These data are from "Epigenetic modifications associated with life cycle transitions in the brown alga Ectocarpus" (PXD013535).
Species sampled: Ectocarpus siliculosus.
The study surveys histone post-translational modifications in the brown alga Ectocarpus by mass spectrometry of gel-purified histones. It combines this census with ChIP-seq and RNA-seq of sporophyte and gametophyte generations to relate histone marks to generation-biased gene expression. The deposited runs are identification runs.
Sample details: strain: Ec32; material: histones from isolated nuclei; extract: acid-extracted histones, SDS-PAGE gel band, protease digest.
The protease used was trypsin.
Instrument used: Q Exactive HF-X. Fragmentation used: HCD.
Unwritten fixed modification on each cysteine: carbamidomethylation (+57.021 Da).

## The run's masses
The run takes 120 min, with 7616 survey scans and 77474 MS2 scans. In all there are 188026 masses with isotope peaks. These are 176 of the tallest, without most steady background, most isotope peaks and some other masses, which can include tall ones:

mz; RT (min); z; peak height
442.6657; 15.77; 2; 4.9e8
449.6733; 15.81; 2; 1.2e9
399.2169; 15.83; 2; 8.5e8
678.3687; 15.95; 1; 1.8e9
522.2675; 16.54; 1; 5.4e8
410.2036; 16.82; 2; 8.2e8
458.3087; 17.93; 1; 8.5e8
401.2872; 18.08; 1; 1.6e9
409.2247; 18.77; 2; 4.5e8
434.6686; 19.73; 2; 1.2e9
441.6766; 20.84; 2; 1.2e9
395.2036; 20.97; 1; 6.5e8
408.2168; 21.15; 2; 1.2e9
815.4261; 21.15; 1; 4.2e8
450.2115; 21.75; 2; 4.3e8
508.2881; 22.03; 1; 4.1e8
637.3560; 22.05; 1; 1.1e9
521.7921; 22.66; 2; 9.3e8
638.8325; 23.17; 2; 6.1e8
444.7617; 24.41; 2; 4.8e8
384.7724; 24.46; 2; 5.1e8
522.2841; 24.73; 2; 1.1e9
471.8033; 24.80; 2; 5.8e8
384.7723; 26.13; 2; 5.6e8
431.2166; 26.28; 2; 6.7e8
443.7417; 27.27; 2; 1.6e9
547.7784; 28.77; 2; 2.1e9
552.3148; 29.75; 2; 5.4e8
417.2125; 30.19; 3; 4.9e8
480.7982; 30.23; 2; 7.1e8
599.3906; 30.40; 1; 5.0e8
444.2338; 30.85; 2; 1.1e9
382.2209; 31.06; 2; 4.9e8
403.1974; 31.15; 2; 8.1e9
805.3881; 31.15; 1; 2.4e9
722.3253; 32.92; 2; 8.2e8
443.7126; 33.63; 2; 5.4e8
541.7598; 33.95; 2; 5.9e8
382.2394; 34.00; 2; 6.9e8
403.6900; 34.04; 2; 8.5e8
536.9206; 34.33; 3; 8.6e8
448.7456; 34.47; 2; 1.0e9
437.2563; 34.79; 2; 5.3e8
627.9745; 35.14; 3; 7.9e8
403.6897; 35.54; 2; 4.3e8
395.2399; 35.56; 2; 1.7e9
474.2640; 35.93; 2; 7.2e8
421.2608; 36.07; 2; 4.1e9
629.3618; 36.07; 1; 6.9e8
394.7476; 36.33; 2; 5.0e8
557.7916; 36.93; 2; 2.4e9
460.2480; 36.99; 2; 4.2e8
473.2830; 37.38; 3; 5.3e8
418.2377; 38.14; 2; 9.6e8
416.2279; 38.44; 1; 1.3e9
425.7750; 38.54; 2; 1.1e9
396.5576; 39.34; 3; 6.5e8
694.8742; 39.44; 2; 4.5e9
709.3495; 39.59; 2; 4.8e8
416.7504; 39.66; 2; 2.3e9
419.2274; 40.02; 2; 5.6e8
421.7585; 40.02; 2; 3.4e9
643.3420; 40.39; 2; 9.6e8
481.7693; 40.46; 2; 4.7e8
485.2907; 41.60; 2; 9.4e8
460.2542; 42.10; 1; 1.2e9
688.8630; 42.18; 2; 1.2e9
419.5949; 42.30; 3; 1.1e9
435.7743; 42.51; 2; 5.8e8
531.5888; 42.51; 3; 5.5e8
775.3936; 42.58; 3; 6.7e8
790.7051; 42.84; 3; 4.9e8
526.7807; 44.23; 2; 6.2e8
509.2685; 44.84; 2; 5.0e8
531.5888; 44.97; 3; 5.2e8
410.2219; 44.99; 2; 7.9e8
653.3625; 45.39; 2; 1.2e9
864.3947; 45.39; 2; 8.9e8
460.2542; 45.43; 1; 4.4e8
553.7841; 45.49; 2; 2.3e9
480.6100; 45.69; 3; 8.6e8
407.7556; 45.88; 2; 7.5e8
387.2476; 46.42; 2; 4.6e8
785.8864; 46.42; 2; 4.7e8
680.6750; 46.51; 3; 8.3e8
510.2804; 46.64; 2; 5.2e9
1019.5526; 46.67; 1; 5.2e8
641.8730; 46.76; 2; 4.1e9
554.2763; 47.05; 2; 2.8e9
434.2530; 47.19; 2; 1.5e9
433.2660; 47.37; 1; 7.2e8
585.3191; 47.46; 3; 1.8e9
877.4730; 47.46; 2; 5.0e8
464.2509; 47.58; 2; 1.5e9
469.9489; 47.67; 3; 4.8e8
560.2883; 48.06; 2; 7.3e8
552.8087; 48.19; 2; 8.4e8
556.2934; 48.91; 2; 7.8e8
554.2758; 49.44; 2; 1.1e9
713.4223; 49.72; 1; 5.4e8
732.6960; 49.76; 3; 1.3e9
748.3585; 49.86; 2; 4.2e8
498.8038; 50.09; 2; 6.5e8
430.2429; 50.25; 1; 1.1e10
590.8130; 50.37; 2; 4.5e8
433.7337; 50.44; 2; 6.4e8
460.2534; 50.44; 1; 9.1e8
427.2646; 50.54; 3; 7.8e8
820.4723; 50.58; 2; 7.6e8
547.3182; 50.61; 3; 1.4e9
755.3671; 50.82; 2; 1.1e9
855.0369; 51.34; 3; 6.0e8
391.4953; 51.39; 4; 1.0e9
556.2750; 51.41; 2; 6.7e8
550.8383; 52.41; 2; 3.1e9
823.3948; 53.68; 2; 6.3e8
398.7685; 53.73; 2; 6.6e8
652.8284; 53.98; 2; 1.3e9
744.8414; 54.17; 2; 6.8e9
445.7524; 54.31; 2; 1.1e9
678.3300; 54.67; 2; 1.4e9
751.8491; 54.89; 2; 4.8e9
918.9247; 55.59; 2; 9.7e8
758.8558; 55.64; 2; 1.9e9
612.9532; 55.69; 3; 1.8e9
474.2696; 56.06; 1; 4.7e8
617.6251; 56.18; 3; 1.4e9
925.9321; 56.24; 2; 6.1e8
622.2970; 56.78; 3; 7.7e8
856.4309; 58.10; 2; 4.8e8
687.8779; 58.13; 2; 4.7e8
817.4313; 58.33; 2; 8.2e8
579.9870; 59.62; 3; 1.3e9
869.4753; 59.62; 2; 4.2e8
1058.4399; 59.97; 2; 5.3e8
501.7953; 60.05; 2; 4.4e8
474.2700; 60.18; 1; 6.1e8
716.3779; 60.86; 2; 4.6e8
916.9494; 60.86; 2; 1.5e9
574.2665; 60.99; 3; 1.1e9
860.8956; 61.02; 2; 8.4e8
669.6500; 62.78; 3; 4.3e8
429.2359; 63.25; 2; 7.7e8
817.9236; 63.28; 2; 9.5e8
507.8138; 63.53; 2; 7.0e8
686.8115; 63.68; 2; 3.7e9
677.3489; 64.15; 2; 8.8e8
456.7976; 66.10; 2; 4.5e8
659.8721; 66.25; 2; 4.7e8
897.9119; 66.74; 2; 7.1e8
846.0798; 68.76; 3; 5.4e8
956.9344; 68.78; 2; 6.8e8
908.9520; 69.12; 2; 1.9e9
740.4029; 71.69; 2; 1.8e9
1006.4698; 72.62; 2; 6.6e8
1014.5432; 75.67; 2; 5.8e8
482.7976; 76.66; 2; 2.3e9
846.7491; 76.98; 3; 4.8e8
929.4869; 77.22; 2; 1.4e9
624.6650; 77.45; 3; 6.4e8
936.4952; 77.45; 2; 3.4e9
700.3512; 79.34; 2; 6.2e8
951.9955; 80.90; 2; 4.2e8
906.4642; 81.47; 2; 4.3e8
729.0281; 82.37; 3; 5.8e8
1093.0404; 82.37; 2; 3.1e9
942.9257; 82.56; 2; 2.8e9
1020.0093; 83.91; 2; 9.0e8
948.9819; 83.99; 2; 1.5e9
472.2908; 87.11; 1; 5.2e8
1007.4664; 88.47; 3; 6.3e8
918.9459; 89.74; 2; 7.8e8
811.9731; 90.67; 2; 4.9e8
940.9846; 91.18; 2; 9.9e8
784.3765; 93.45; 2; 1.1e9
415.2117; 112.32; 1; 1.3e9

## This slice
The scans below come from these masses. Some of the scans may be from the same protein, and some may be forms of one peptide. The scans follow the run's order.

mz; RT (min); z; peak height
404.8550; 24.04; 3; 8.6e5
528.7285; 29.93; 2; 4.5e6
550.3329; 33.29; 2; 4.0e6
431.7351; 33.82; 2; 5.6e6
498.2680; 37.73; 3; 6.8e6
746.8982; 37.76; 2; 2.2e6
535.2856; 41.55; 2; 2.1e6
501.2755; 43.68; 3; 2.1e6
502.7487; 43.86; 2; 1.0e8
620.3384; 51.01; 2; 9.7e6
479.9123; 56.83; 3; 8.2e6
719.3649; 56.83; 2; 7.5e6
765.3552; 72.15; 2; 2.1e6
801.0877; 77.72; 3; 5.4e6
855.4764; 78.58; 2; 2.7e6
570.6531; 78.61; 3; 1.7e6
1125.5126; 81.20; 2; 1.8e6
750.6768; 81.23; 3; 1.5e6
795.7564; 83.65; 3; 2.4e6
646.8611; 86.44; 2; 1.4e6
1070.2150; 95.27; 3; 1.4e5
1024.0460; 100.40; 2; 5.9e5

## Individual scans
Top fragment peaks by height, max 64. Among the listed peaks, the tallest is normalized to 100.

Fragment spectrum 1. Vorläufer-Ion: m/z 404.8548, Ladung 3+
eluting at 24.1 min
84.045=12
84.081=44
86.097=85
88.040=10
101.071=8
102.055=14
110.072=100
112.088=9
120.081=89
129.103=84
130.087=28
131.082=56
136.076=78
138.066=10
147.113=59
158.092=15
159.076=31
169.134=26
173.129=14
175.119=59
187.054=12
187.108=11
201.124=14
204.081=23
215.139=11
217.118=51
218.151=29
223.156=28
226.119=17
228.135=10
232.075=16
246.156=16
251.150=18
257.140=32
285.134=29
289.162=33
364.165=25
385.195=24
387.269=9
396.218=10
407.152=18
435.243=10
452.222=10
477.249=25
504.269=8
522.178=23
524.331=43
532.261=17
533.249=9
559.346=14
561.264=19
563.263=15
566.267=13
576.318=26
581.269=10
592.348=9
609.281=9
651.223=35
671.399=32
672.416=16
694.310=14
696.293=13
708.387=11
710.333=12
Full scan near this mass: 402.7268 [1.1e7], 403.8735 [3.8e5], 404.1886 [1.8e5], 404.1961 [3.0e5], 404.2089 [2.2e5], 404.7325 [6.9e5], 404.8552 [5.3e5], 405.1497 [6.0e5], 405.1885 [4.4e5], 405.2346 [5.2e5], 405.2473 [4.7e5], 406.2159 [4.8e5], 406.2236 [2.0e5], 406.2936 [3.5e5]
Rank 1: RGGGGFDGGYGGR (near certain)
From: Uncharacterized protein (Esi_0019_0152, D8LHB2)
Annotation: imm D at 88.040; imm R-NH3 at 112.088; imm F at 120.081; imm Y at 136.076; y1-NH3 at 158.092; y1 at 175.119; y3 at 289.162; b5 at 385.195; y4 at 452.222; a6 at 504.269; b6 at 532.261; y6 at 566.267

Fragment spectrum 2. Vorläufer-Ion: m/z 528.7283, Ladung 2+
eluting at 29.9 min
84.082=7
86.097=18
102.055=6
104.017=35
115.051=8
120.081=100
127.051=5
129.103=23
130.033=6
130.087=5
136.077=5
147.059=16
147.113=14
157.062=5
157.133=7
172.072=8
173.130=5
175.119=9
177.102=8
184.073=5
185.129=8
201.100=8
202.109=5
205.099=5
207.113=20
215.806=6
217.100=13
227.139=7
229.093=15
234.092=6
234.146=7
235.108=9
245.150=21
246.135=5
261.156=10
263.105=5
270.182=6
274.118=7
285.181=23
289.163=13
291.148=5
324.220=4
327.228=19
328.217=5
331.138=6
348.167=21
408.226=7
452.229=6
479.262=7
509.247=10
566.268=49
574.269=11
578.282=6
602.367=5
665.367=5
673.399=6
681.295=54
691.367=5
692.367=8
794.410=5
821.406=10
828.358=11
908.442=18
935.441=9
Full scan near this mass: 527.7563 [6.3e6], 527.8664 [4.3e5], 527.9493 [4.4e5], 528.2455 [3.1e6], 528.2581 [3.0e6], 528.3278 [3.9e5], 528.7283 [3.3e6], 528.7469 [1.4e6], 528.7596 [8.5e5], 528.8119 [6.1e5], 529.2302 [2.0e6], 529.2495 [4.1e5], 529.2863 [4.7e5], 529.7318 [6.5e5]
Compared with scan 1, the neutral mass is about 156.10 Da lighter. Shared peaks include that scan's y1, y3, y4 and y6. Moved by the same mass: that scan's b5 to 229.093 (b4 here).
Rank 1: GGGGFDGGYGGR (near certain)
From: Uncharacterized protein (Esi_0019_0152, D8LHB2)
Annotation: b2 at 115.051; imm F at 120.081; imm Y at 136.077; b3 at 172.072; y1 at 175.119; a4 at 201.100; b4 at 229.093; y3 at 289.163; y4 at 452.229; y5 at 509.247; y6 at 566.268; y7 at 681.295; y8 at 828.358

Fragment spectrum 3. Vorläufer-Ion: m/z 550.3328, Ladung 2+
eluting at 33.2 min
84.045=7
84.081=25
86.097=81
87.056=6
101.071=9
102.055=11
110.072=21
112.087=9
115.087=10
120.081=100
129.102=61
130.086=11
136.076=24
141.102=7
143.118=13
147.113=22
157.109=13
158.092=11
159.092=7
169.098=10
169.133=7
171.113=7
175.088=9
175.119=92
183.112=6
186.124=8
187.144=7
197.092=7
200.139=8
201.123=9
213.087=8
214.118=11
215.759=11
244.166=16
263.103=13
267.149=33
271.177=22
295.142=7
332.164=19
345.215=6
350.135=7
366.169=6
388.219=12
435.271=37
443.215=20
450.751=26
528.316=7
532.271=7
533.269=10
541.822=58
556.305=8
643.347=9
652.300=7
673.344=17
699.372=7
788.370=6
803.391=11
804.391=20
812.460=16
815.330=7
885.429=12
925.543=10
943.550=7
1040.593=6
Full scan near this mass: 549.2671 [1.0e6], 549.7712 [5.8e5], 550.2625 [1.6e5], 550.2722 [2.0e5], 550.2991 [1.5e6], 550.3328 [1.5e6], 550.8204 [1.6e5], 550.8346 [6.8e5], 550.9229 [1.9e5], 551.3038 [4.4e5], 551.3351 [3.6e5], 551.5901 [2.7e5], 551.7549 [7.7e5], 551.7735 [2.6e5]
Rank 1: RVEAAATLIR (very likely)
From: Uncharacterized protein (Esi_0019_0152, D8LHB2)
Annotation: imm E-H2O at 84.045; imm L/I at 86.097; imm E at 102.055; imm R-NH3 at 112.087; y1-H2O at 157.109; y1-NH3 at 158.092; y1 at 175.119; internal AAA at 214.118; y2-NH3 at 271.177; prec-NH3++ at 541.822; b7 at 699.372; b8 at 812.460; b9 at 925.543; y9 at 943.550

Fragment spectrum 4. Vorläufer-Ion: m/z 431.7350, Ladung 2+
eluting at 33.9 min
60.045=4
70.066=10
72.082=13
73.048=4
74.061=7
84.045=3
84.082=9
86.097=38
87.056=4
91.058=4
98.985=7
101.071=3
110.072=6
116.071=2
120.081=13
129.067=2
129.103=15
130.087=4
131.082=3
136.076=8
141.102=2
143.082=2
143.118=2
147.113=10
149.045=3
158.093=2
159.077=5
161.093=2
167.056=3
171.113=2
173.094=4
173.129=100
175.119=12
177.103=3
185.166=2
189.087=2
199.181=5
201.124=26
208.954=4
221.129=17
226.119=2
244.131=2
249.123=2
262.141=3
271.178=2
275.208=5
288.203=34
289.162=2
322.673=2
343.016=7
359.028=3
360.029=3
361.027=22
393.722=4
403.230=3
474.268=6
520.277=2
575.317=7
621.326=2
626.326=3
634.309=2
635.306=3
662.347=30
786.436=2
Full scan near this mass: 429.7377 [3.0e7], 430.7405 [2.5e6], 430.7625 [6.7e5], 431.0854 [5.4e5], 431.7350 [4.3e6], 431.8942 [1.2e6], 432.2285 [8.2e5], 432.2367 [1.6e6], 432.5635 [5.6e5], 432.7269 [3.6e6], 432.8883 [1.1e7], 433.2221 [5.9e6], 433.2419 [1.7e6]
Rank 1: SLSTADLR (near certain)
From: Uncharacterized protein (Esi_0019_0152, D8LHB2)
Annotation: a1 at 60.045; imm T at 74.061; imm L/I at 86.097; y1-NH3 at 158.093; internal ST-CO at 161.093; internal TA at 173.094; a2 at 173.129; y1 at 175.119; internal ST at 189.087; b2 at 201.124; y2-NH3 at 271.178; y2 at 288.203; y6-H2O++ at 322.673; y3 at 403.230; y4 at 474.268; y5 at 575.317; y6 at 662.347

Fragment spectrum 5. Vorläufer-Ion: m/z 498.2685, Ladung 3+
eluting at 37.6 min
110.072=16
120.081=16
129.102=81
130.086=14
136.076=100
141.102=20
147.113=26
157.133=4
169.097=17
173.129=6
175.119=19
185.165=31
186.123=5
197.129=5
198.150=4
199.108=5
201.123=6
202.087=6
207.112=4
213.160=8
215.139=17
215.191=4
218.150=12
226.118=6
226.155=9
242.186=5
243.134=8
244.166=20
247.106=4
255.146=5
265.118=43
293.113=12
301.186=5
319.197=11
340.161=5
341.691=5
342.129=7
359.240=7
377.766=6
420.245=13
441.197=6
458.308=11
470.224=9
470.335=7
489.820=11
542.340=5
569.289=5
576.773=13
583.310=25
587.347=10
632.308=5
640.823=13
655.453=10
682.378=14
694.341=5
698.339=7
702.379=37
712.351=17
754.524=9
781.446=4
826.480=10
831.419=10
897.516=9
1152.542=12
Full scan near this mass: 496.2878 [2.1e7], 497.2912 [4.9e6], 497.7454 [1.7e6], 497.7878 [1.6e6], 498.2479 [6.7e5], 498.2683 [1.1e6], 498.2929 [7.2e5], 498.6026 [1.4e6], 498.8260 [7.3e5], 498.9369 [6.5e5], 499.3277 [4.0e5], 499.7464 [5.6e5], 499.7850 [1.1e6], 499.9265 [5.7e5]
Rank 1: VIKPEDVEYTTAK (near certain)
From: Uncharacterized protein (Esi_0019_0152, D8LHB2)
Annotation: y1-H2O at 129.102; y1-NH3 at 130.086; imm Y at 136.076; y1 at 147.113; a2 at 185.165; y2-NH3 at 201.123; b2 at 213.160; y2 at 218.150; y3-H2O at 301.186; y3 at 319.197; b6++ at 341.691; internal PED at 342.129; y4 at 420.245; internal PEDV at 441.197; internal KPED at 470.224; y10++ at 576.773; y5 at 583.310; y11-NH3++ at 632.308; y11++ at 640.823; b6 at 682.378; y6-H2O at 694.341; y6 at 712.351; b7 at 781.446; y10 at 1152.542

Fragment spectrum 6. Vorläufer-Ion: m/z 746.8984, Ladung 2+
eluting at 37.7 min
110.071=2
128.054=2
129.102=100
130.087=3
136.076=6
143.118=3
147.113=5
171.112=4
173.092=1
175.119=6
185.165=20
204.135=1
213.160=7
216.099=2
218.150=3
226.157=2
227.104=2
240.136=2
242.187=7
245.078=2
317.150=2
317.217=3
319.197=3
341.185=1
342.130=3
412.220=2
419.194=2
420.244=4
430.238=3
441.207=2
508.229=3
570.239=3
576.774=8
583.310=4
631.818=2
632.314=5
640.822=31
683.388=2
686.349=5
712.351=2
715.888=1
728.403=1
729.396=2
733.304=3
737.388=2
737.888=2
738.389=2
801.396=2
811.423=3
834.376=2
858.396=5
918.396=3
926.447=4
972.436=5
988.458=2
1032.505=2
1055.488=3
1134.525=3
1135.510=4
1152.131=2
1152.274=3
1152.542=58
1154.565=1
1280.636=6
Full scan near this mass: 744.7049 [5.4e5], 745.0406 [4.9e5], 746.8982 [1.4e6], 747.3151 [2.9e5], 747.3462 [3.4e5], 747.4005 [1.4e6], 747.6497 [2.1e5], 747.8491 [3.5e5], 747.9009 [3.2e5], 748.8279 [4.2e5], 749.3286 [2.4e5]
The same neutral mass as scan 5, at another charge and at about the same time. Shared peaks include scan 5's y2, y3, y4, y5, y6, y10, y10++ and y11++.
Rank 1: VIKPEDVEYTTAK (near certain)
From: Uncharacterized protein (Esi_0019_0152, D8LHB2)
Annotation: y1-H2O at 129.102; y1-NH3 at 130.087; imm Y at 136.076; y1 at 147.113; internal TA at 173.092; a2 at 185.165; b2 at 213.160; y2 at 218.150; internal KP at 226.157; internal PE at 227.104; internal IK at 242.187; internal ED at 245.078; y3 at 319.197; internal PED at 342.130; y4 at 420.244; internal PEDVE at 570.239; y10++ at 576.774; y5 at 583.310; y11-H2O++ at 631.818; y11-NH3++ at 632.314; y11++ at 640.822; y6 at 712.351; internal PEDVEY at 733.304; prec-H2O++ at 737.888; prec-NH3++ at 738.389; y7 at 811.423; y8 at 926.447; y9 at 1055.488; y10-H2O at 1134.525; y10-NH3 at 1135.510; y10 at 1152.542; y11 at 1280.636

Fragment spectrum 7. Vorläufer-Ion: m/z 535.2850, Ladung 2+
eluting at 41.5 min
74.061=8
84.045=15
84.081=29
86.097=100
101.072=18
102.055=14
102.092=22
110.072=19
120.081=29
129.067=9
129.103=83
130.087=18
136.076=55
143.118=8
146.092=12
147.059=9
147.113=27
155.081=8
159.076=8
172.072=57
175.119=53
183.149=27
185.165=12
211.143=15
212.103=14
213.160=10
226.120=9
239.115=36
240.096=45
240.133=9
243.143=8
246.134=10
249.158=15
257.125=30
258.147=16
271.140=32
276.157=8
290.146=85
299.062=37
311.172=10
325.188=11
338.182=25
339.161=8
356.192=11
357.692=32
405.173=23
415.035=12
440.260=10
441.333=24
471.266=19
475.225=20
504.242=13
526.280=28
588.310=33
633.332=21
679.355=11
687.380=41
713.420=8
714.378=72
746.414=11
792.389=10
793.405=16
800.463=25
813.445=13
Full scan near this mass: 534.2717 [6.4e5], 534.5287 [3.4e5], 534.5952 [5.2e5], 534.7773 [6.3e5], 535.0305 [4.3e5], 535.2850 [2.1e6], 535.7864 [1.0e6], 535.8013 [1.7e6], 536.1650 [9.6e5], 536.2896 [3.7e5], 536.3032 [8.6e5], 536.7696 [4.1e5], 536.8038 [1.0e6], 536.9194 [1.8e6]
Rank 1: QQVPLVN[+0.9840]DR (near certain)
From: Cytochrome b559 subunit alpha (psbE, D1J7D5)
Annotation: imm Q-NH3 at 84.045; imm L/I at 86.097; a1 at 101.072; y1 at 175.119; b2-H2O at 239.115; b2-NH3 at 240.096; b2 at 257.125; y2 at 290.146; internal QVP at 325.188; b3-H2O at 338.182; b3 at 356.192; y6++ at 357.692; y3 at 405.173; y4 at 504.242; prec-H2O++ at 526.280; y6 at 714.378; y7 at 813.445

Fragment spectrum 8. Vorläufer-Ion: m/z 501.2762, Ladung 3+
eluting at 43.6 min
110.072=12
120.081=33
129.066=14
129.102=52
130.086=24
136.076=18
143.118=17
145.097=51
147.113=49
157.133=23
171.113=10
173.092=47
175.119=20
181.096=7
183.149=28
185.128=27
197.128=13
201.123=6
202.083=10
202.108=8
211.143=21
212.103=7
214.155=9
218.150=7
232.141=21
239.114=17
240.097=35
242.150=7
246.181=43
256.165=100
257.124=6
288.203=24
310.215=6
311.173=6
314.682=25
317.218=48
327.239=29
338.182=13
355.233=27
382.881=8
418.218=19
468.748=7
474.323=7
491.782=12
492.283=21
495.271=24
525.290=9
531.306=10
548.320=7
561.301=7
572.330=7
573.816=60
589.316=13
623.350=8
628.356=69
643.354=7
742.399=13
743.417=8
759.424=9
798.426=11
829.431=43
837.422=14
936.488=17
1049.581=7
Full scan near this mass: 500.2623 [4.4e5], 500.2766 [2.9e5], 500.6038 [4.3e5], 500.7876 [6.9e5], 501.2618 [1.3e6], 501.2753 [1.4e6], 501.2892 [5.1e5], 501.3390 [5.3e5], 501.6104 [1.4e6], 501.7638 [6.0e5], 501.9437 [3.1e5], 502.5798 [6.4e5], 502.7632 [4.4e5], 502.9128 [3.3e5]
Compared with scan 7, the neutral mass is about 432.25 Da heavier. Recurring here: that scan's b2. Moved by the same mass, divided by the ion's charge: scan 7's y3 to 837.422 (y7 here), y4 to 936.488 (y8 here), y6++ to 573.816 (y10++ here).
Rank 1: QQVPLVNDRFSAK (near certain)
From: Cytochrome b559 subunit alpha (psbE, D1J7D5)
Annotation: imm F at 120.081; y1-H2O at 129.102; y1-NH3 at 130.086; y1 at 147.113; y2-NH3 at 201.123; y2 at 218.150; b2-H2O at 239.114; b2-NH3 at 240.097; b2 at 257.124; internal VPL at 310.215; b3-H2O at 338.182; y10+++ at 382.881; y8++ at 468.748; prec-H2O+++ at 495.271; y9++ at 525.290; b5-H2O at 548.320; y10++ at 573.816; y11++ at 623.350; y7 at 837.422; y8 at 936.488; y9 at 1049.581
Apparently also in the isolation window: TASNPLWGR (2+, m/z 501.26): b2 at 173.092; y1 at 175.119; y2 at 232.141; y3 at 418.218; y4 at 531.306; y5 at 628.356; y6 at 742.399; y7 at 829.431

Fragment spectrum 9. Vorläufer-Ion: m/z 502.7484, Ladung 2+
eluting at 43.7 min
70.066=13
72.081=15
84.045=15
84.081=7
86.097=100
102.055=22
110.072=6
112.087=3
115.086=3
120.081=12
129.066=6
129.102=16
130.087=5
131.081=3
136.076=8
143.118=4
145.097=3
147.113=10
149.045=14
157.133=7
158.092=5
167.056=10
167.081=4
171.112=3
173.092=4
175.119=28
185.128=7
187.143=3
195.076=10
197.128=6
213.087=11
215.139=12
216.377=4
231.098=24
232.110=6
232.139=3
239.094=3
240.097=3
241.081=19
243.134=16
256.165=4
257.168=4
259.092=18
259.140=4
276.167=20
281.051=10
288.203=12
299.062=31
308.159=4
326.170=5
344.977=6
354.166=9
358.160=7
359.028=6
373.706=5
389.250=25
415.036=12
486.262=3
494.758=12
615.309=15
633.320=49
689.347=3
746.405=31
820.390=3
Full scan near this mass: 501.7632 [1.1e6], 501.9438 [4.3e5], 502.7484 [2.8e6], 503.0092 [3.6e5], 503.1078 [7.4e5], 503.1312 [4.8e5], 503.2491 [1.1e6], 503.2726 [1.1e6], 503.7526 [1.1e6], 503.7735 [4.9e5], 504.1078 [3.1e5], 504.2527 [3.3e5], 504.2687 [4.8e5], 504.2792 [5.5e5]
Rank 1: EELEDLTR (likely)
From: Cytochrome b559 subunit alpha (psbE, D1J7D5), if the peptide is right
Annotation: imm E-H2O at 84.045; imm L/I at 86.097; a1 at 102.055; imm R-NH3 at 112.087; y1-NH3 at 158.092; y1 at 175.119; internal LT-CO at 187.143; internal LT-H2O at 197.128; internal LT at 215.139; a2 at 231.098; b2-H2O at 241.081; internal EL at 243.134; b2 at 259.092; y2-NH3 at 259.140; y2 at 276.167; y5-H2O++ at 308.159; b3-H2O at 354.166; internal LED at 358.160; y6++ at 373.706; y3 at 389.250; y4-H2O at 486.262; y5-H2O at 615.309; y5 at 633.320; y6 at 746.405

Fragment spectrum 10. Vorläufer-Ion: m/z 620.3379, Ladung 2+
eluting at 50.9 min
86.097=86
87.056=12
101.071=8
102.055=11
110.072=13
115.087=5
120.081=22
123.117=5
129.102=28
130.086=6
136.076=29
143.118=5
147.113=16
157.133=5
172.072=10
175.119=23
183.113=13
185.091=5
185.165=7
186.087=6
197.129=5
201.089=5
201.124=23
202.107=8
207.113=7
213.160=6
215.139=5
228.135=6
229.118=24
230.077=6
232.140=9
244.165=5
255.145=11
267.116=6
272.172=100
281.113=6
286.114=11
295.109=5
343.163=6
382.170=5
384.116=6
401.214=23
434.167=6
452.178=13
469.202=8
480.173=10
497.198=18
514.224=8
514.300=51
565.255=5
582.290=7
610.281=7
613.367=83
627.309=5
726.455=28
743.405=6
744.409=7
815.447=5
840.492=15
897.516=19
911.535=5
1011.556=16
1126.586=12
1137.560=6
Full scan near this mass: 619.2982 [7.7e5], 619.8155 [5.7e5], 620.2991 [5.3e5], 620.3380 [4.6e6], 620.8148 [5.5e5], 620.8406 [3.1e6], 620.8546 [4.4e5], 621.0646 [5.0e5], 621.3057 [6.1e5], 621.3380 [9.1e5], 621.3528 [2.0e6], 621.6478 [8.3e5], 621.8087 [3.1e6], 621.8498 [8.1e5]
Rank 1: LDNGNIVLEPR (near certain)
From: Uncharacterized protein (Esi_0019_0152, D8LHB2)
Annotation: imm L/I at 86.097; imm N at 87.056; imm E at 102.055; internal NG at 172.072; y1 at 175.119; internal IV-CO at 185.165; a2 at 201.124; internal IV at 213.160; internal NI at 228.135; b2 at 229.118; internal DN at 230.077; y2-NH3 at 255.145; y2 at 272.172; internal NGN at 286.114; b3 at 343.163; b4-H2O at 382.170; y3 at 401.214; b5-NH3 at 497.198; b5 at 514.224; y4 at 514.300; b6-NH3 at 610.281; y5 at 613.367; b6 at 627.309; y6 at 726.455; y7 at 840.492; y8 at 897.516; y9 at 1011.556; y10 at 1126.586

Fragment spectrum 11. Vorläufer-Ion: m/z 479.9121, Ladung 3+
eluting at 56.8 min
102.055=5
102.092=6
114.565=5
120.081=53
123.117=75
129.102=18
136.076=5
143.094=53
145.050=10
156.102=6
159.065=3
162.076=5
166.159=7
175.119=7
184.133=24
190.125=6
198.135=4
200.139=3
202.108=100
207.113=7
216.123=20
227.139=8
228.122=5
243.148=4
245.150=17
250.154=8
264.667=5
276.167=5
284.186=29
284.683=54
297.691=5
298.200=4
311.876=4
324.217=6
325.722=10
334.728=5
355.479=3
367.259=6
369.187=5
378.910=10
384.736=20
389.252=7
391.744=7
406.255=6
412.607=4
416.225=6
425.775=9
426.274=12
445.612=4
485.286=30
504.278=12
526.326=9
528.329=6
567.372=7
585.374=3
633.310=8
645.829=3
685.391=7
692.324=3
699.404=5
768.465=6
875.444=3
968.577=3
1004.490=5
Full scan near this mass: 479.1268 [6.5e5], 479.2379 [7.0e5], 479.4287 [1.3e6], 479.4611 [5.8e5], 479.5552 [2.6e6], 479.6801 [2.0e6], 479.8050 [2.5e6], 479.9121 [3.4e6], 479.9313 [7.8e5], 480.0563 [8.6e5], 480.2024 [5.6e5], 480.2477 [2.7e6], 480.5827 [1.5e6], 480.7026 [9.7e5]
Rank 1: FSAKEELEDLTR (near certain)
From: Cytochrome b559 subunit alpha (psbE, D1J7D5)
Annotation: imm E at 102.055; imm F at 120.081; y1 at 175.119; a2 at 207.113; y2 at 276.167; y3 at 389.252; b4-H2O at 416.225; y4 at 504.278; y11++ at 645.829; b6 at 692.324; y7 at 875.444; y8 at 1004.490

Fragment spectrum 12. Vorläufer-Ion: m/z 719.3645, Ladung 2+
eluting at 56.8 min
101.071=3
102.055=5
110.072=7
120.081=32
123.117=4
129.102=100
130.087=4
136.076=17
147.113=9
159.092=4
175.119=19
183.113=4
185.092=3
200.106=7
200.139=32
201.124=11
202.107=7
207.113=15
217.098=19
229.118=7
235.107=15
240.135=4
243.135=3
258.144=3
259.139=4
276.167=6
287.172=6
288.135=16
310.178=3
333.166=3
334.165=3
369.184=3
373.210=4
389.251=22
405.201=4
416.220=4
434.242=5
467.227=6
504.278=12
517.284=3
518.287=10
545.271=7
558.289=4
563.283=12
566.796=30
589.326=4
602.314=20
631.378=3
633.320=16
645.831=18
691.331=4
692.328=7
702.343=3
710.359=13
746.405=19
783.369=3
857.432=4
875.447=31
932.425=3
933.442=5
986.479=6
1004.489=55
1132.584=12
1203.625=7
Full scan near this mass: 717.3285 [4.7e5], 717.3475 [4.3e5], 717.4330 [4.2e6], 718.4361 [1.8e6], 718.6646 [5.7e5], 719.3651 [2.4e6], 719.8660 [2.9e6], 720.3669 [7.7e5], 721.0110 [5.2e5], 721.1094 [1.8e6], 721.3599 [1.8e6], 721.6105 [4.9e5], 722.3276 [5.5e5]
Same neutral mass as scan 11, at another charge and at about the same time. Recurring here: that scan's b6, y1, y2, y3, y4, y7, y8 and y11++.
Rank 1: FSAKEELEDLTR (near certain)
From: Cytochrome b559 subunit alpha (psbE, D1J7D5)
Annotation: imm E at 102.055; imm F at 120.081; y1 at 175.119; internal AK at 200.139; internal DL-CO at 201.124; a2 at 207.113; b2-H2O at 217.098; internal DL at 229.118; b2 at 235.107; internal KE-H2O at 240.135; internal EL at 243.135; internal KE at 258.144; y2-NH3 at 259.139; y2 at 276.167; internal SAK at 287.172; b3-H2O at 288.135; y3 at 389.251; b4 at 434.242; y4 at 504.278; b5-H2O at 545.271; b5 at 563.283; y9++ at 566.796; y10++ at 602.314; y5 at 633.320; y11++ at 645.831; b6 at 692.328; prec-H2O++ at 710.359; y6 at 746.405; y7-H2O at 857.432; y7 at 875.447; y8-H2O at 986.479; y8 at 1004.489; y9 at 1132.584; y10 at 1203.625

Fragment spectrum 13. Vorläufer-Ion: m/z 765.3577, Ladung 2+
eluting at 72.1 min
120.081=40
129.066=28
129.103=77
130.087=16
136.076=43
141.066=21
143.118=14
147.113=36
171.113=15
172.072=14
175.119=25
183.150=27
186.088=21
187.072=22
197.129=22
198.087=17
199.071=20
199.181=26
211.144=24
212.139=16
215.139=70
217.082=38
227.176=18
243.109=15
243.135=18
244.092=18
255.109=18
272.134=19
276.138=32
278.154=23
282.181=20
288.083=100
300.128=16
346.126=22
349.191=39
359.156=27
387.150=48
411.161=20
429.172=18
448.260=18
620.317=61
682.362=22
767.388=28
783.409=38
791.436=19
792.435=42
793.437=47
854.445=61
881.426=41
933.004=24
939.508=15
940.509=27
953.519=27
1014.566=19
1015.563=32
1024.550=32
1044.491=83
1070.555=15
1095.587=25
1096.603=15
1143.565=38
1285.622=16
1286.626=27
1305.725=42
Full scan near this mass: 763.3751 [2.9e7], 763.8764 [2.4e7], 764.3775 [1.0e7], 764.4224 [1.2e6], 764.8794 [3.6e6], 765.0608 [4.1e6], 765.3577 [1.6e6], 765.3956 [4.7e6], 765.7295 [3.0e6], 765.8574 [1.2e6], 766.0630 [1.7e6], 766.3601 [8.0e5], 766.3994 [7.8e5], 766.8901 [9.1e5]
Rank 1: DGDVVYNFPSNFR (very likely)
From: Uncharacterized protein (Esi_0019_0152, D8LHB2)
Annotation: imm F at 120.081; imm Y at 136.076; y1 at 175.119; b3 at 288.083; a4 at 359.156; b4 at 387.150; y5 at 620.317; y6 at 767.388; y7 at 881.426; y8 at 1044.491; y9 at 1143.565
Apparently also in the isolation window: AGGGGEGGGLM[+15.9949]KPLAAVATSFVAMK (3+, m/z 765.06): b2 at 129.066; y1 at 147.113; b3 at 186.088; b4 at 243.109; y2 at 278.154; b5 at 300.128; y3 at 349.191; b6 at 429.172; y4 at 448.260; y6 at 682.362; y7 at 783.409; y8 at 854.445; y9 at 953.519; y10 at 1024.550; y11 at 1095.587; y13 at 1305.725

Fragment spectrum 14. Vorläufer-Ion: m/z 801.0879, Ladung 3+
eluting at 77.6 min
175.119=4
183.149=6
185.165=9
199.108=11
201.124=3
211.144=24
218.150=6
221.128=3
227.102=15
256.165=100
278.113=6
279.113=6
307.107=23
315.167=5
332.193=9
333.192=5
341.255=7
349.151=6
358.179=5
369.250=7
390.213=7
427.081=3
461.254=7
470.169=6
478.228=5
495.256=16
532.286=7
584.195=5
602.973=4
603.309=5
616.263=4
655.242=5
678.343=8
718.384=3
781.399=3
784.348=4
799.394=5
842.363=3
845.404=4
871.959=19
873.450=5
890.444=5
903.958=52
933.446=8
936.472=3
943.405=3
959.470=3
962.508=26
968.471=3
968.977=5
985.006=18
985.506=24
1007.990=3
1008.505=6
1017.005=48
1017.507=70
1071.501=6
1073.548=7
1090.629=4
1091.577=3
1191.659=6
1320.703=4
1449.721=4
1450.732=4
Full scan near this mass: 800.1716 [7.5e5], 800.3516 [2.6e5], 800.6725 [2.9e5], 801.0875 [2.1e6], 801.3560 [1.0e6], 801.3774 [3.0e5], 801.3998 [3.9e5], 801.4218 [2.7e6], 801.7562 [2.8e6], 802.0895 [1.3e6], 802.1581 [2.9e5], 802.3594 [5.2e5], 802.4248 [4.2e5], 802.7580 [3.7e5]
Rank 1: GVVIPEPLM[+15.9949]EETKPFSVAAGWK (near certain)
From: Uncharacterized protein (Esi_0019_0152, D8LHB2)
Annotation: internal IP-CO at 183.149; internal PE-CO at 199.108; internal IP at 211.144; internal PE at 227.102; b3 at 256.165; y2 at 333.192; a4 at 341.255; internal PLM[+15.9949] at 358.179; b4 at 369.250; y3 at 390.213; y4 at 461.254; y5 at 532.286; internal PLM[+15.9949]EE at 616.263; y7 at 718.384; y16-CH4SO++ at 871.959; y16++ at 903.958; y17-H2O++ at 959.470; y9 at 962.508; y17++ at 968.471; y17++ isotope at 968.977; y18-CH4SO++ at 985.006; y18-CH4SO++ isotope at 985.506; y18-H2O++ at 1007.990; y18++ at 1017.005; y18++ isotope at 1017.507; y19++ at 1073.548; y11 at 1191.659; y12 at 1320.703; y13 at 1449.721; y13 isotope at 1450.732

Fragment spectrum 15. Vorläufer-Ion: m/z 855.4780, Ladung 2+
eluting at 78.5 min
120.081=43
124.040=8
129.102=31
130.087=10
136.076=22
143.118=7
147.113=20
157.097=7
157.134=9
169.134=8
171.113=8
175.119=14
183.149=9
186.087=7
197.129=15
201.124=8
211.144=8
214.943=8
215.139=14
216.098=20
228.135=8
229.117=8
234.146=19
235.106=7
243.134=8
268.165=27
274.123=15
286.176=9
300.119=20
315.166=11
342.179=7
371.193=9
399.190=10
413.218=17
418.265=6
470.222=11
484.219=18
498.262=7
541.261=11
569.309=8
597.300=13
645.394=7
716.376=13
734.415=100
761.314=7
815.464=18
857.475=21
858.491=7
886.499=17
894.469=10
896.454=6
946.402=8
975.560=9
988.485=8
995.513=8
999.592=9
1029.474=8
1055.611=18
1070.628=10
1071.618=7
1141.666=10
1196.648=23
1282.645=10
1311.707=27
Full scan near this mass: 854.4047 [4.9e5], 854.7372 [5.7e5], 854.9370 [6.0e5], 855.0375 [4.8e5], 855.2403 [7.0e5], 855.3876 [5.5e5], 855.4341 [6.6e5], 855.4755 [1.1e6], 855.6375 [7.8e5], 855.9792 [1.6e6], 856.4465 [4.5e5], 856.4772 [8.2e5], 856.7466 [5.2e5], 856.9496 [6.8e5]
Rank 1: AVPSDVAALAGVDLNVAK (near certain)
From: Uncharacterized protein (Esi_0019_0152, D8LHB2)
Annotation: y1-H2O at 129.102; y1-NH3 at 130.087; a2 at 143.118; y1 at 147.113; b2 at 171.113; y2-NH3 at 201.124; b3 at 268.165; b5 at 470.222; y8 at 815.464; y9 at 886.499; y10 at 999.592; y11 at 1070.628; y12 at 1141.666

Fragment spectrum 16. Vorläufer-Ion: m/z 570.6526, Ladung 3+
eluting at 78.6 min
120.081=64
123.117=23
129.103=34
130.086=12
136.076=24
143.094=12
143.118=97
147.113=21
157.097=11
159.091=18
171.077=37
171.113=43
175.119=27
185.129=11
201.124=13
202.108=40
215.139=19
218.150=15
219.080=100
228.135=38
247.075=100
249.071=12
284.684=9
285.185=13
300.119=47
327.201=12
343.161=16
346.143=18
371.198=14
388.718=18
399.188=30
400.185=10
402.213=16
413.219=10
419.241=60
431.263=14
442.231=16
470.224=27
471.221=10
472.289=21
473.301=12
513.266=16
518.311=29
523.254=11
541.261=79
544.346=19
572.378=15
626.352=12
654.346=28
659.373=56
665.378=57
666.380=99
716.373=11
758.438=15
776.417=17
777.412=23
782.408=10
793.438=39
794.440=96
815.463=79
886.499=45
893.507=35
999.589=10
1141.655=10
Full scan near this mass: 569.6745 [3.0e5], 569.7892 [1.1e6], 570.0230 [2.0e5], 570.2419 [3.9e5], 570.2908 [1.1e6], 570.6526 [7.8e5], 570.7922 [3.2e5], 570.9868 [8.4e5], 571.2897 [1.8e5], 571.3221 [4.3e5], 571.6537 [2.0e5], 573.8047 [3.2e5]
The same neutral mass as scan 15, at another charge and at about the same time. Recurring here: that scan's b2, b5, y1, y8, y9, y10 and y12.
Rank 1: AVPSDVAALAGVDLNVAK (near certain)
From: Uncharacterized protein (Esi_0019_0152, D8LHB2)
Annotation: y1-H2O at 129.103; y1-NH3 at 130.086; a2 at 143.118; y1 at 147.113; b2 at 171.113; y2-NH3 at 201.124; y2 at 218.150; internal AGV at 228.135; internal PSD at 300.119; internal LNV at 327.201; internal DLN at 343.161; internal VPSD at 399.188; y4 at 431.263; a5 at 442.231; b5 at 470.224; internal PSDVAA at 541.261; y5 at 544.346; y6 at 659.373; y7 at 758.438; y8 at 815.463; y9 at 886.499; y10 at 999.589; y12 at 1141.655
Apparently also in the isolation window: DMVQFVPFR (2+, m/z 569.79): y1 at 175.119; b2 at 247.075; b3 at 346.143; y3 at 419.241; y4 at 518.311; y5 at 665.378; y6 at 793.438

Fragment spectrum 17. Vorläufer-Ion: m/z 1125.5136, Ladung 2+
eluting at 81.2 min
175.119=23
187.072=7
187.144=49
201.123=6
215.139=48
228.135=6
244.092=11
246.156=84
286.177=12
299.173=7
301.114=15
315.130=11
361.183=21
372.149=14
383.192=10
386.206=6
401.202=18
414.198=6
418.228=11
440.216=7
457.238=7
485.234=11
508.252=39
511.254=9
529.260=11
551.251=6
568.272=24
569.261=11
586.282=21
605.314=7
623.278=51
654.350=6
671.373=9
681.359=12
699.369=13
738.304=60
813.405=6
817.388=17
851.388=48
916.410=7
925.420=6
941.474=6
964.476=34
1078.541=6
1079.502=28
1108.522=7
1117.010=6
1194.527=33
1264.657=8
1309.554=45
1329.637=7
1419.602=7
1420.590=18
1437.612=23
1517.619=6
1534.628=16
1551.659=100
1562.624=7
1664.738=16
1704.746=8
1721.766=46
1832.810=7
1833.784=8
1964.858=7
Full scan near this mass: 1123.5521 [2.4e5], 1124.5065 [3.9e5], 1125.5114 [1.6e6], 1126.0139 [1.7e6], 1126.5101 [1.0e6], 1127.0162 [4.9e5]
Rank 1: TLADQGINQDDDLLDDFDAR (near certain)
From: Uncharacterized protein (Esi_0019_0152, D8LHB2)
Annotation: y1 at 175.119; internal AD at 187.072; a2 at 187.144; b2 at 215.139; internal IN at 228.135; internal DQ at 244.092; y2 at 246.156; b3 at 286.177; internal QGI at 299.173; internal DQG at 301.114; internal ADQ at 315.130; y3 at 361.183; internal ADQG at 372.149; b4-H2O at 383.192; b4 at 401.202; internal DQGI at 414.198; y4 at 508.252; b5-H2O at 511.254; b5 at 529.260; b6-H2O at 568.272; b6-NH3 at 569.261; b6 at 586.282; y5 at 623.278; a7 at 671.373; b7-H2O at 681.359; b7 at 699.369; y6 at 738.304; b8 at 813.405; y7 at 851.388; y16-H2O++ at 916.410; y16++ at 925.420; b9 at 941.474; y8 at 964.476; y9 at 1079.502; prec-NH3++ at 1117.010; y10 at 1194.527; y11 at 1309.554; y12-H2O at 1419.602; y12-NH3 at 1420.590; y12 at 1437.612; y13-NH3 at 1534.628; y13 at 1551.659; y14 at 1664.738; y15-NH3 at 1704.746; y15 at 1721.766; y16-NH3 at 1832.810; y17 at 1964.858

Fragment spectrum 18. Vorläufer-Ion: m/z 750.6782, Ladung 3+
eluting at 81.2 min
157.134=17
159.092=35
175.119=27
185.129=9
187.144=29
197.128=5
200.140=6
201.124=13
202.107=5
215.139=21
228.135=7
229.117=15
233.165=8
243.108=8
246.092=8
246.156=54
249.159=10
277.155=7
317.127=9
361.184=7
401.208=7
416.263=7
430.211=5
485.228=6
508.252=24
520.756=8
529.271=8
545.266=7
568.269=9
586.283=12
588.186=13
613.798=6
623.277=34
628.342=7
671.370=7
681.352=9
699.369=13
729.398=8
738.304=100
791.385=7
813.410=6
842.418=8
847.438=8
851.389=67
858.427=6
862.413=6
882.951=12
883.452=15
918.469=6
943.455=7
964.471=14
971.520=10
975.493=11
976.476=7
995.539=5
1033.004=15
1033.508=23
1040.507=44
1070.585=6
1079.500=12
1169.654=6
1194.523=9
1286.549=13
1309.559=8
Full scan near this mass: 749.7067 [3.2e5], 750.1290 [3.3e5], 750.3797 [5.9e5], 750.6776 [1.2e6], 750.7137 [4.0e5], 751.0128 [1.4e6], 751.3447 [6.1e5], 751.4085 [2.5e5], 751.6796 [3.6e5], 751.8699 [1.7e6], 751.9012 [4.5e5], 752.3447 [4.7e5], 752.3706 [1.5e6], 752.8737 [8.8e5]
Same neutral mass as scan 17, in a different charge state and at about the same time. The peaks in common include that scan's y4, y5, y6, y7, y8, y9, y10 and y11.
Rank 1: TLADQGINQDDDLLDDFDAR (near certain)
From: Uncharacterized protein (Esi_0019_0152, D8LHB2)
Annotation: internal LA-CO at 157.134; y1 at 175.119; internal LA at 185.129; a2 at 187.144; b2-H2O at 197.128; internal IN-CO at 200.140; internal DL-CO at 201.124; b2 at 215.139; internal IN at 228.135; internal DL at 229.117; internal NQ at 243.108; y2 at 246.156; y3 at 361.184; y4 at 508.252; b6-H2O at 568.269; b6 at 586.283; y5 at 623.277; a7 at 671.370; b7-H2O at 681.352; b7 at 699.369; y6 at 738.304; b8 at 813.410; y7 at 851.389; y8 at 964.471; y9 at 1079.500; y10 at 1194.523; b12 at 1286.549; y11 at 1309.559

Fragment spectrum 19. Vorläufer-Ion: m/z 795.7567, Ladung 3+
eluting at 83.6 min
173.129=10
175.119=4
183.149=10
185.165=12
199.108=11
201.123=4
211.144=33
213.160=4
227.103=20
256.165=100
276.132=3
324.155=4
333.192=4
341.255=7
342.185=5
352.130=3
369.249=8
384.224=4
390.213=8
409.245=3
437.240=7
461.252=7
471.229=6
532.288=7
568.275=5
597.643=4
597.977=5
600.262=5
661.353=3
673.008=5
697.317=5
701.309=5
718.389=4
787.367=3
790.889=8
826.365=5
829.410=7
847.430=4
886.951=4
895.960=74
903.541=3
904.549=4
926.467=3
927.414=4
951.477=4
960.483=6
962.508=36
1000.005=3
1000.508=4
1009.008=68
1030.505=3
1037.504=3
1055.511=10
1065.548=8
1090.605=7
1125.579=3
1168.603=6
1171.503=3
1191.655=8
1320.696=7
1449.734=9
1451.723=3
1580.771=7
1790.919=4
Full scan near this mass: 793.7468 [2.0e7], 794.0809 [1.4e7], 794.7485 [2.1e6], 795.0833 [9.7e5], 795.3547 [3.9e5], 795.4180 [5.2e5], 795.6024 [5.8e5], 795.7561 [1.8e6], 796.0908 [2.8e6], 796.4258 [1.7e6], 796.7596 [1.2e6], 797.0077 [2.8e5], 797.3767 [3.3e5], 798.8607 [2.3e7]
Compared with scan 14, this peptide measures about 15.99 Da lighter. Shared peaks include that scan's y3, y4, y5, y7, y9, y11, y12 and y13. Shifted by that mass, divided by the ion's charge: scan 14's y16++ to 895.960, y17++ to 960.483, y18++ to 1009.008.
Rank 1: GVVIPEPLMEETKPFSVAAGWK (near certain)
From: Uncharacterized protein (Esi_0019_0152, D8LHB2)
Annotation: internal IP-CO at 183.149; internal VI-CO at 185.165; internal PE-CO at 199.108; internal IP at 211.144; internal VI at 213.160; internal PE at 227.103; b3 at 256.165; internal PEP at 324.155; y2 at 333.192; a4 at 341.255; internal PLM at 342.185; b4 at 369.249; y3 at 390.213; internal IPEP at 437.240; y4 at 461.252; internal EPLM at 471.229; y5 at 532.288; internal PEPLM at 568.275; internal PEPLME at 697.317; y7 at 718.389; y14++ at 790.889; y15++ at 847.430; y16-H2O++ at 886.951; y16++ at 895.960; y17-H2O++ at 951.477; y17++ at 960.483; y9 at 962.508; y18-H2O++ at 1000.005; y18-H2O++ isotope at 1000.508; y18++ at 1009.008; y10 at 1090.605; y11 at 1191.655; y12 at 1320.696; y13 at 1449.734; y14 at 1580.771; y16 at 1790.919

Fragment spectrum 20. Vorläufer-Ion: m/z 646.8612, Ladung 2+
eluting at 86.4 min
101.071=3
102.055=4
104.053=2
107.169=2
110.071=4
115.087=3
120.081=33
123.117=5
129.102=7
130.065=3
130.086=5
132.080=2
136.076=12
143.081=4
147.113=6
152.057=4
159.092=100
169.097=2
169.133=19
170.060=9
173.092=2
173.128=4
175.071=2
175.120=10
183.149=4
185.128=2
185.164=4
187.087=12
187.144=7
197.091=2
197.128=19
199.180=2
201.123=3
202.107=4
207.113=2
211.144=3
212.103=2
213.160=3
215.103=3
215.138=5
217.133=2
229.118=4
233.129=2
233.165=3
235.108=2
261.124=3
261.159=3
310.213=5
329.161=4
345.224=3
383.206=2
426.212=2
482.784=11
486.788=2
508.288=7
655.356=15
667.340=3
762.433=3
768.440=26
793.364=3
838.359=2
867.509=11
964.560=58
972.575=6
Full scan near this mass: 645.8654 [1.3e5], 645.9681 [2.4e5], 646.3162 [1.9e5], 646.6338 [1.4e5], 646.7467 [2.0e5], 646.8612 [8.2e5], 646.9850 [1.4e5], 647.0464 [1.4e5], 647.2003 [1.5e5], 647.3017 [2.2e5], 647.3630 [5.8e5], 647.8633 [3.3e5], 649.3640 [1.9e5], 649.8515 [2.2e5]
Rank 1: AAWPVIFYGIR (near certain)
From: Uncharacterized protein (Esi_0019_0152, D8LHB2)
Annotation: a2 at 115.087; imm F at 120.081; imm Y at 136.076; b2 at 143.081; imm W at 159.092; internal PV-CO at 169.133; y1 at 175.120; internal VI-CO at 185.164; internal PV at 197.128; internal VI at 213.160; internal IF-CO at 233.165; internal IF at 261.159; internal PVI at 310.213; b3 at 329.161; y3 at 345.224; internal WPV at 383.206; b4 at 426.212; y8++ at 482.784; y4 at 508.288; y5 at 655.356; y6 at 768.440; y7 at 867.509; y8 at 964.560

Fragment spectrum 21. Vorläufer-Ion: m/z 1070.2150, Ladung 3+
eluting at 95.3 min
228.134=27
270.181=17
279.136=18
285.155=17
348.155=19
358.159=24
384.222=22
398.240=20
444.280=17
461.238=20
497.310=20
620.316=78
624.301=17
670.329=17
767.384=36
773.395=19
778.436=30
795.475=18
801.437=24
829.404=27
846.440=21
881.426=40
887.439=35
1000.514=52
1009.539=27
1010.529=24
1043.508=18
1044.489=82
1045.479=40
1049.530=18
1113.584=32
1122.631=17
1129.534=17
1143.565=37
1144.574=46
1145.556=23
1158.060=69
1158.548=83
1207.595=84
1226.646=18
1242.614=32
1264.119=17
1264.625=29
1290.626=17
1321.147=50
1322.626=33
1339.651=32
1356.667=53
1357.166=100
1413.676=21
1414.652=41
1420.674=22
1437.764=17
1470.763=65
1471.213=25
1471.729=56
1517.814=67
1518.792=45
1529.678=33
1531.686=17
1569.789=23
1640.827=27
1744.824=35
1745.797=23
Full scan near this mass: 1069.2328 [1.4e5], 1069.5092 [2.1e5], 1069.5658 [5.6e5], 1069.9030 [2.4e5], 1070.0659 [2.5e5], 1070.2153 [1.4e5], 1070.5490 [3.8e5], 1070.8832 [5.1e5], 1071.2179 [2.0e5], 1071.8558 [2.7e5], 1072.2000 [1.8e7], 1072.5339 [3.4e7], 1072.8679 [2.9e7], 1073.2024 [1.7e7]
Relative to scan 13, this peptide measures about 1678.92 Da heavier. The peaks in common include that scan's y5, y6, y7, y8 and y9.
Rank 1: GLVNLANIVGGDLEVSKDGDVVYNFPSNFR (near certain)
From: Uncharacterized protein (Esi_0019_0152, D8LHB2)
Annotation: internal NL at 228.134; b3 at 270.181; internal DLE at 358.159; b4 at 384.222; internal VNLA at 398.240; b5 at 497.310; y5 at 620.316; y11-H2O++ at 670.329; y6 at 767.384; b8-NH3 at 778.436; b8 at 795.475; y14++ at 829.404; y7 at 881.426; y18++ at 1043.508; y8 at 1044.489; y20++ at 1129.534; y9 at 1143.565; y9 isotope at 1144.574; y21++ at 1158.060; y22++ at 1207.595; y10 at 1242.614; y23++ at 1264.119; y23++ isotope at 1264.625; y24++ at 1321.147; y11-H2O at 1339.651; y25++ at 1356.667; y25++ isotope at 1357.166; y12 at 1414.652; y13 at 1529.678; y15 at 1744.824

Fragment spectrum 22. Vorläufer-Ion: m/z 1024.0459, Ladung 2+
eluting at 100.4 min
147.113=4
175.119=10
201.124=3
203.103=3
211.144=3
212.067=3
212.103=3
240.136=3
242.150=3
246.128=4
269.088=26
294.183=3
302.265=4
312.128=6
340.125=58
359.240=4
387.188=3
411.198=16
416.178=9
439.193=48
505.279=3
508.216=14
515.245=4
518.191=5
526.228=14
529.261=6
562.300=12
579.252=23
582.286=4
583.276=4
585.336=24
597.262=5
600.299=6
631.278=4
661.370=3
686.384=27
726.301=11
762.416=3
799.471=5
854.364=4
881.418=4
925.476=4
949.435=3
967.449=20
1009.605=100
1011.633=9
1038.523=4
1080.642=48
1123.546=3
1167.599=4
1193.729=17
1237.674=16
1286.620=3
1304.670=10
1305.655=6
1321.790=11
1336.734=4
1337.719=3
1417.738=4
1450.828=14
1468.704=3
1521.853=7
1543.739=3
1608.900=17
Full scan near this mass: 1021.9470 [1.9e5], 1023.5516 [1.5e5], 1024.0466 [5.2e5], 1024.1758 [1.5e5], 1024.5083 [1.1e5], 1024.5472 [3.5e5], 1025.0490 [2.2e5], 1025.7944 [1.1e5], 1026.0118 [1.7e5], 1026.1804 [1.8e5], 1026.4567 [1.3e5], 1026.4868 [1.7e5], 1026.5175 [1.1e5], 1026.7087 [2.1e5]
Rank 1: GN[-17.0265]GGAVSAEQLAPLLTPEALR (likely)
From: Uncharacterized protein (Esi_0019_0152, D8LHB2), if the peptide is right
Annotation: y1 at 175.119; internal PL at 211.144; b3 at 212.067; internal QL at 242.150; b4 at 269.088; b5 at 340.125; y3 at 359.240; internal VSAE at 387.188; a6 at 411.198; internal SAEQ at 416.178; b6 at 439.193; b7-H2O at 508.216; b7 at 526.228; b8-H2O at 579.252; y5 at 585.336; b8 at 597.262; y6 at 686.384; b9 at 726.301; y7 at 799.471; b10 at 854.364; b11-H2O at 949.435; b11 at 967.449; y9 at 1009.605; y10 at 1080.642; y11 at 1193.729; y12 at 1321.790; y13 at 1450.828; y14 at 1521.853; y15 at 1608.900

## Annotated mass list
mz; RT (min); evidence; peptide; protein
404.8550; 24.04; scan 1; RGGGGFDGGYGGR; Uncharacterized protein (D8LHB2)
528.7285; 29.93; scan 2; GGGGFDGGYGGR; Uncharacterized protein (D8LHB2)
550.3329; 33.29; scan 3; RVEAAATLIR; Uncharacterized protein (D8LHB2)
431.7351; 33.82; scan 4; SLSTADLR; Uncharacterized protein (D8LHB2)
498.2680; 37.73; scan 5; VIKPEDVEYTTAK; Uncharacterized protein (D8LHB2)
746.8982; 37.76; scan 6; VIKPEDVEYTTAK; Uncharacterized protein (D8LHB2)
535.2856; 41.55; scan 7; QQVPLVN[+0.9840]DR; psbE
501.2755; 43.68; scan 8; QQVPLVNDRFSAK; psbE
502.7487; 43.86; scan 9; EELEDLTR (uncertain); psbE, if the peptide is right
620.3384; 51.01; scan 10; LDNGNIVLEPR; Uncharacterized protein (D8LHB2)
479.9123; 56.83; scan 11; FSAKEELEDLTR; psbE
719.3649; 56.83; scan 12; FSAKEELEDLTR; psbE
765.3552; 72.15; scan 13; DGDVVYNFPSNFR; Uncharacterized protein (D8LHB2)
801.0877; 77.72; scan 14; GVVIPEPLM[+15.9949]EETKPFSVAAGWK; Uncharacterized protein (D8LHB2)
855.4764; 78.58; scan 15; AVPSDVAALAGVDLNVAK; Uncharacterized protein (D8LHB2)
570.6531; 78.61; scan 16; AVPSDVAALAGVDLNVAK; Uncharacterized protein (D8LHB2)
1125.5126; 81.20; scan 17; TLADQGINQDDDLLDDFDAR; Uncharacterized protein (D8LHB2)
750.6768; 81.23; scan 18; TLADQGINQDDDLLDDFDAR; Uncharacterized protein (D8LHB2)
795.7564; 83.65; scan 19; GVVIPEPLMEETKPFSVAAGWK; Uncharacterized protein (D8LHB2)
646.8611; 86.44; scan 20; AAWPVIFYGIR; Uncharacterized protein (D8LHB2)
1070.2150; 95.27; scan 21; GLVNLANIVGGDLEVSKDGDVVYNFPSNFR; Uncharacterized protein (D8LHB2)
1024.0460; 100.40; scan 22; GN[-17.0265]GGAVSAEQLAPLLTPEALR (uncertain); Uncharacterized protein (D8LHB2), if the peptide is right

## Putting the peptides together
- Scans 1, 2, 3, 4, 5, 6, 10, 13, 14, 15, 16, 17, 18, 19, 20 and 21: 12 peptides of Uncharacterized protein (Esi_0019_0152, D8LHB2). These scans cover residues 35-52, 54-83, 101-111, 148-160, 225-234, 320-327, 358-368, 382-403 and 511-543 of its 550 residues. Scan 22 may belong here too.
- Scans 7, 8, 11 and 12: 3 peptides of Cytochrome b559 subunit alpha (psbE, D1J7D5). These scans cover residues 62-82 of its 84 residues. Scan 9 may belong here too.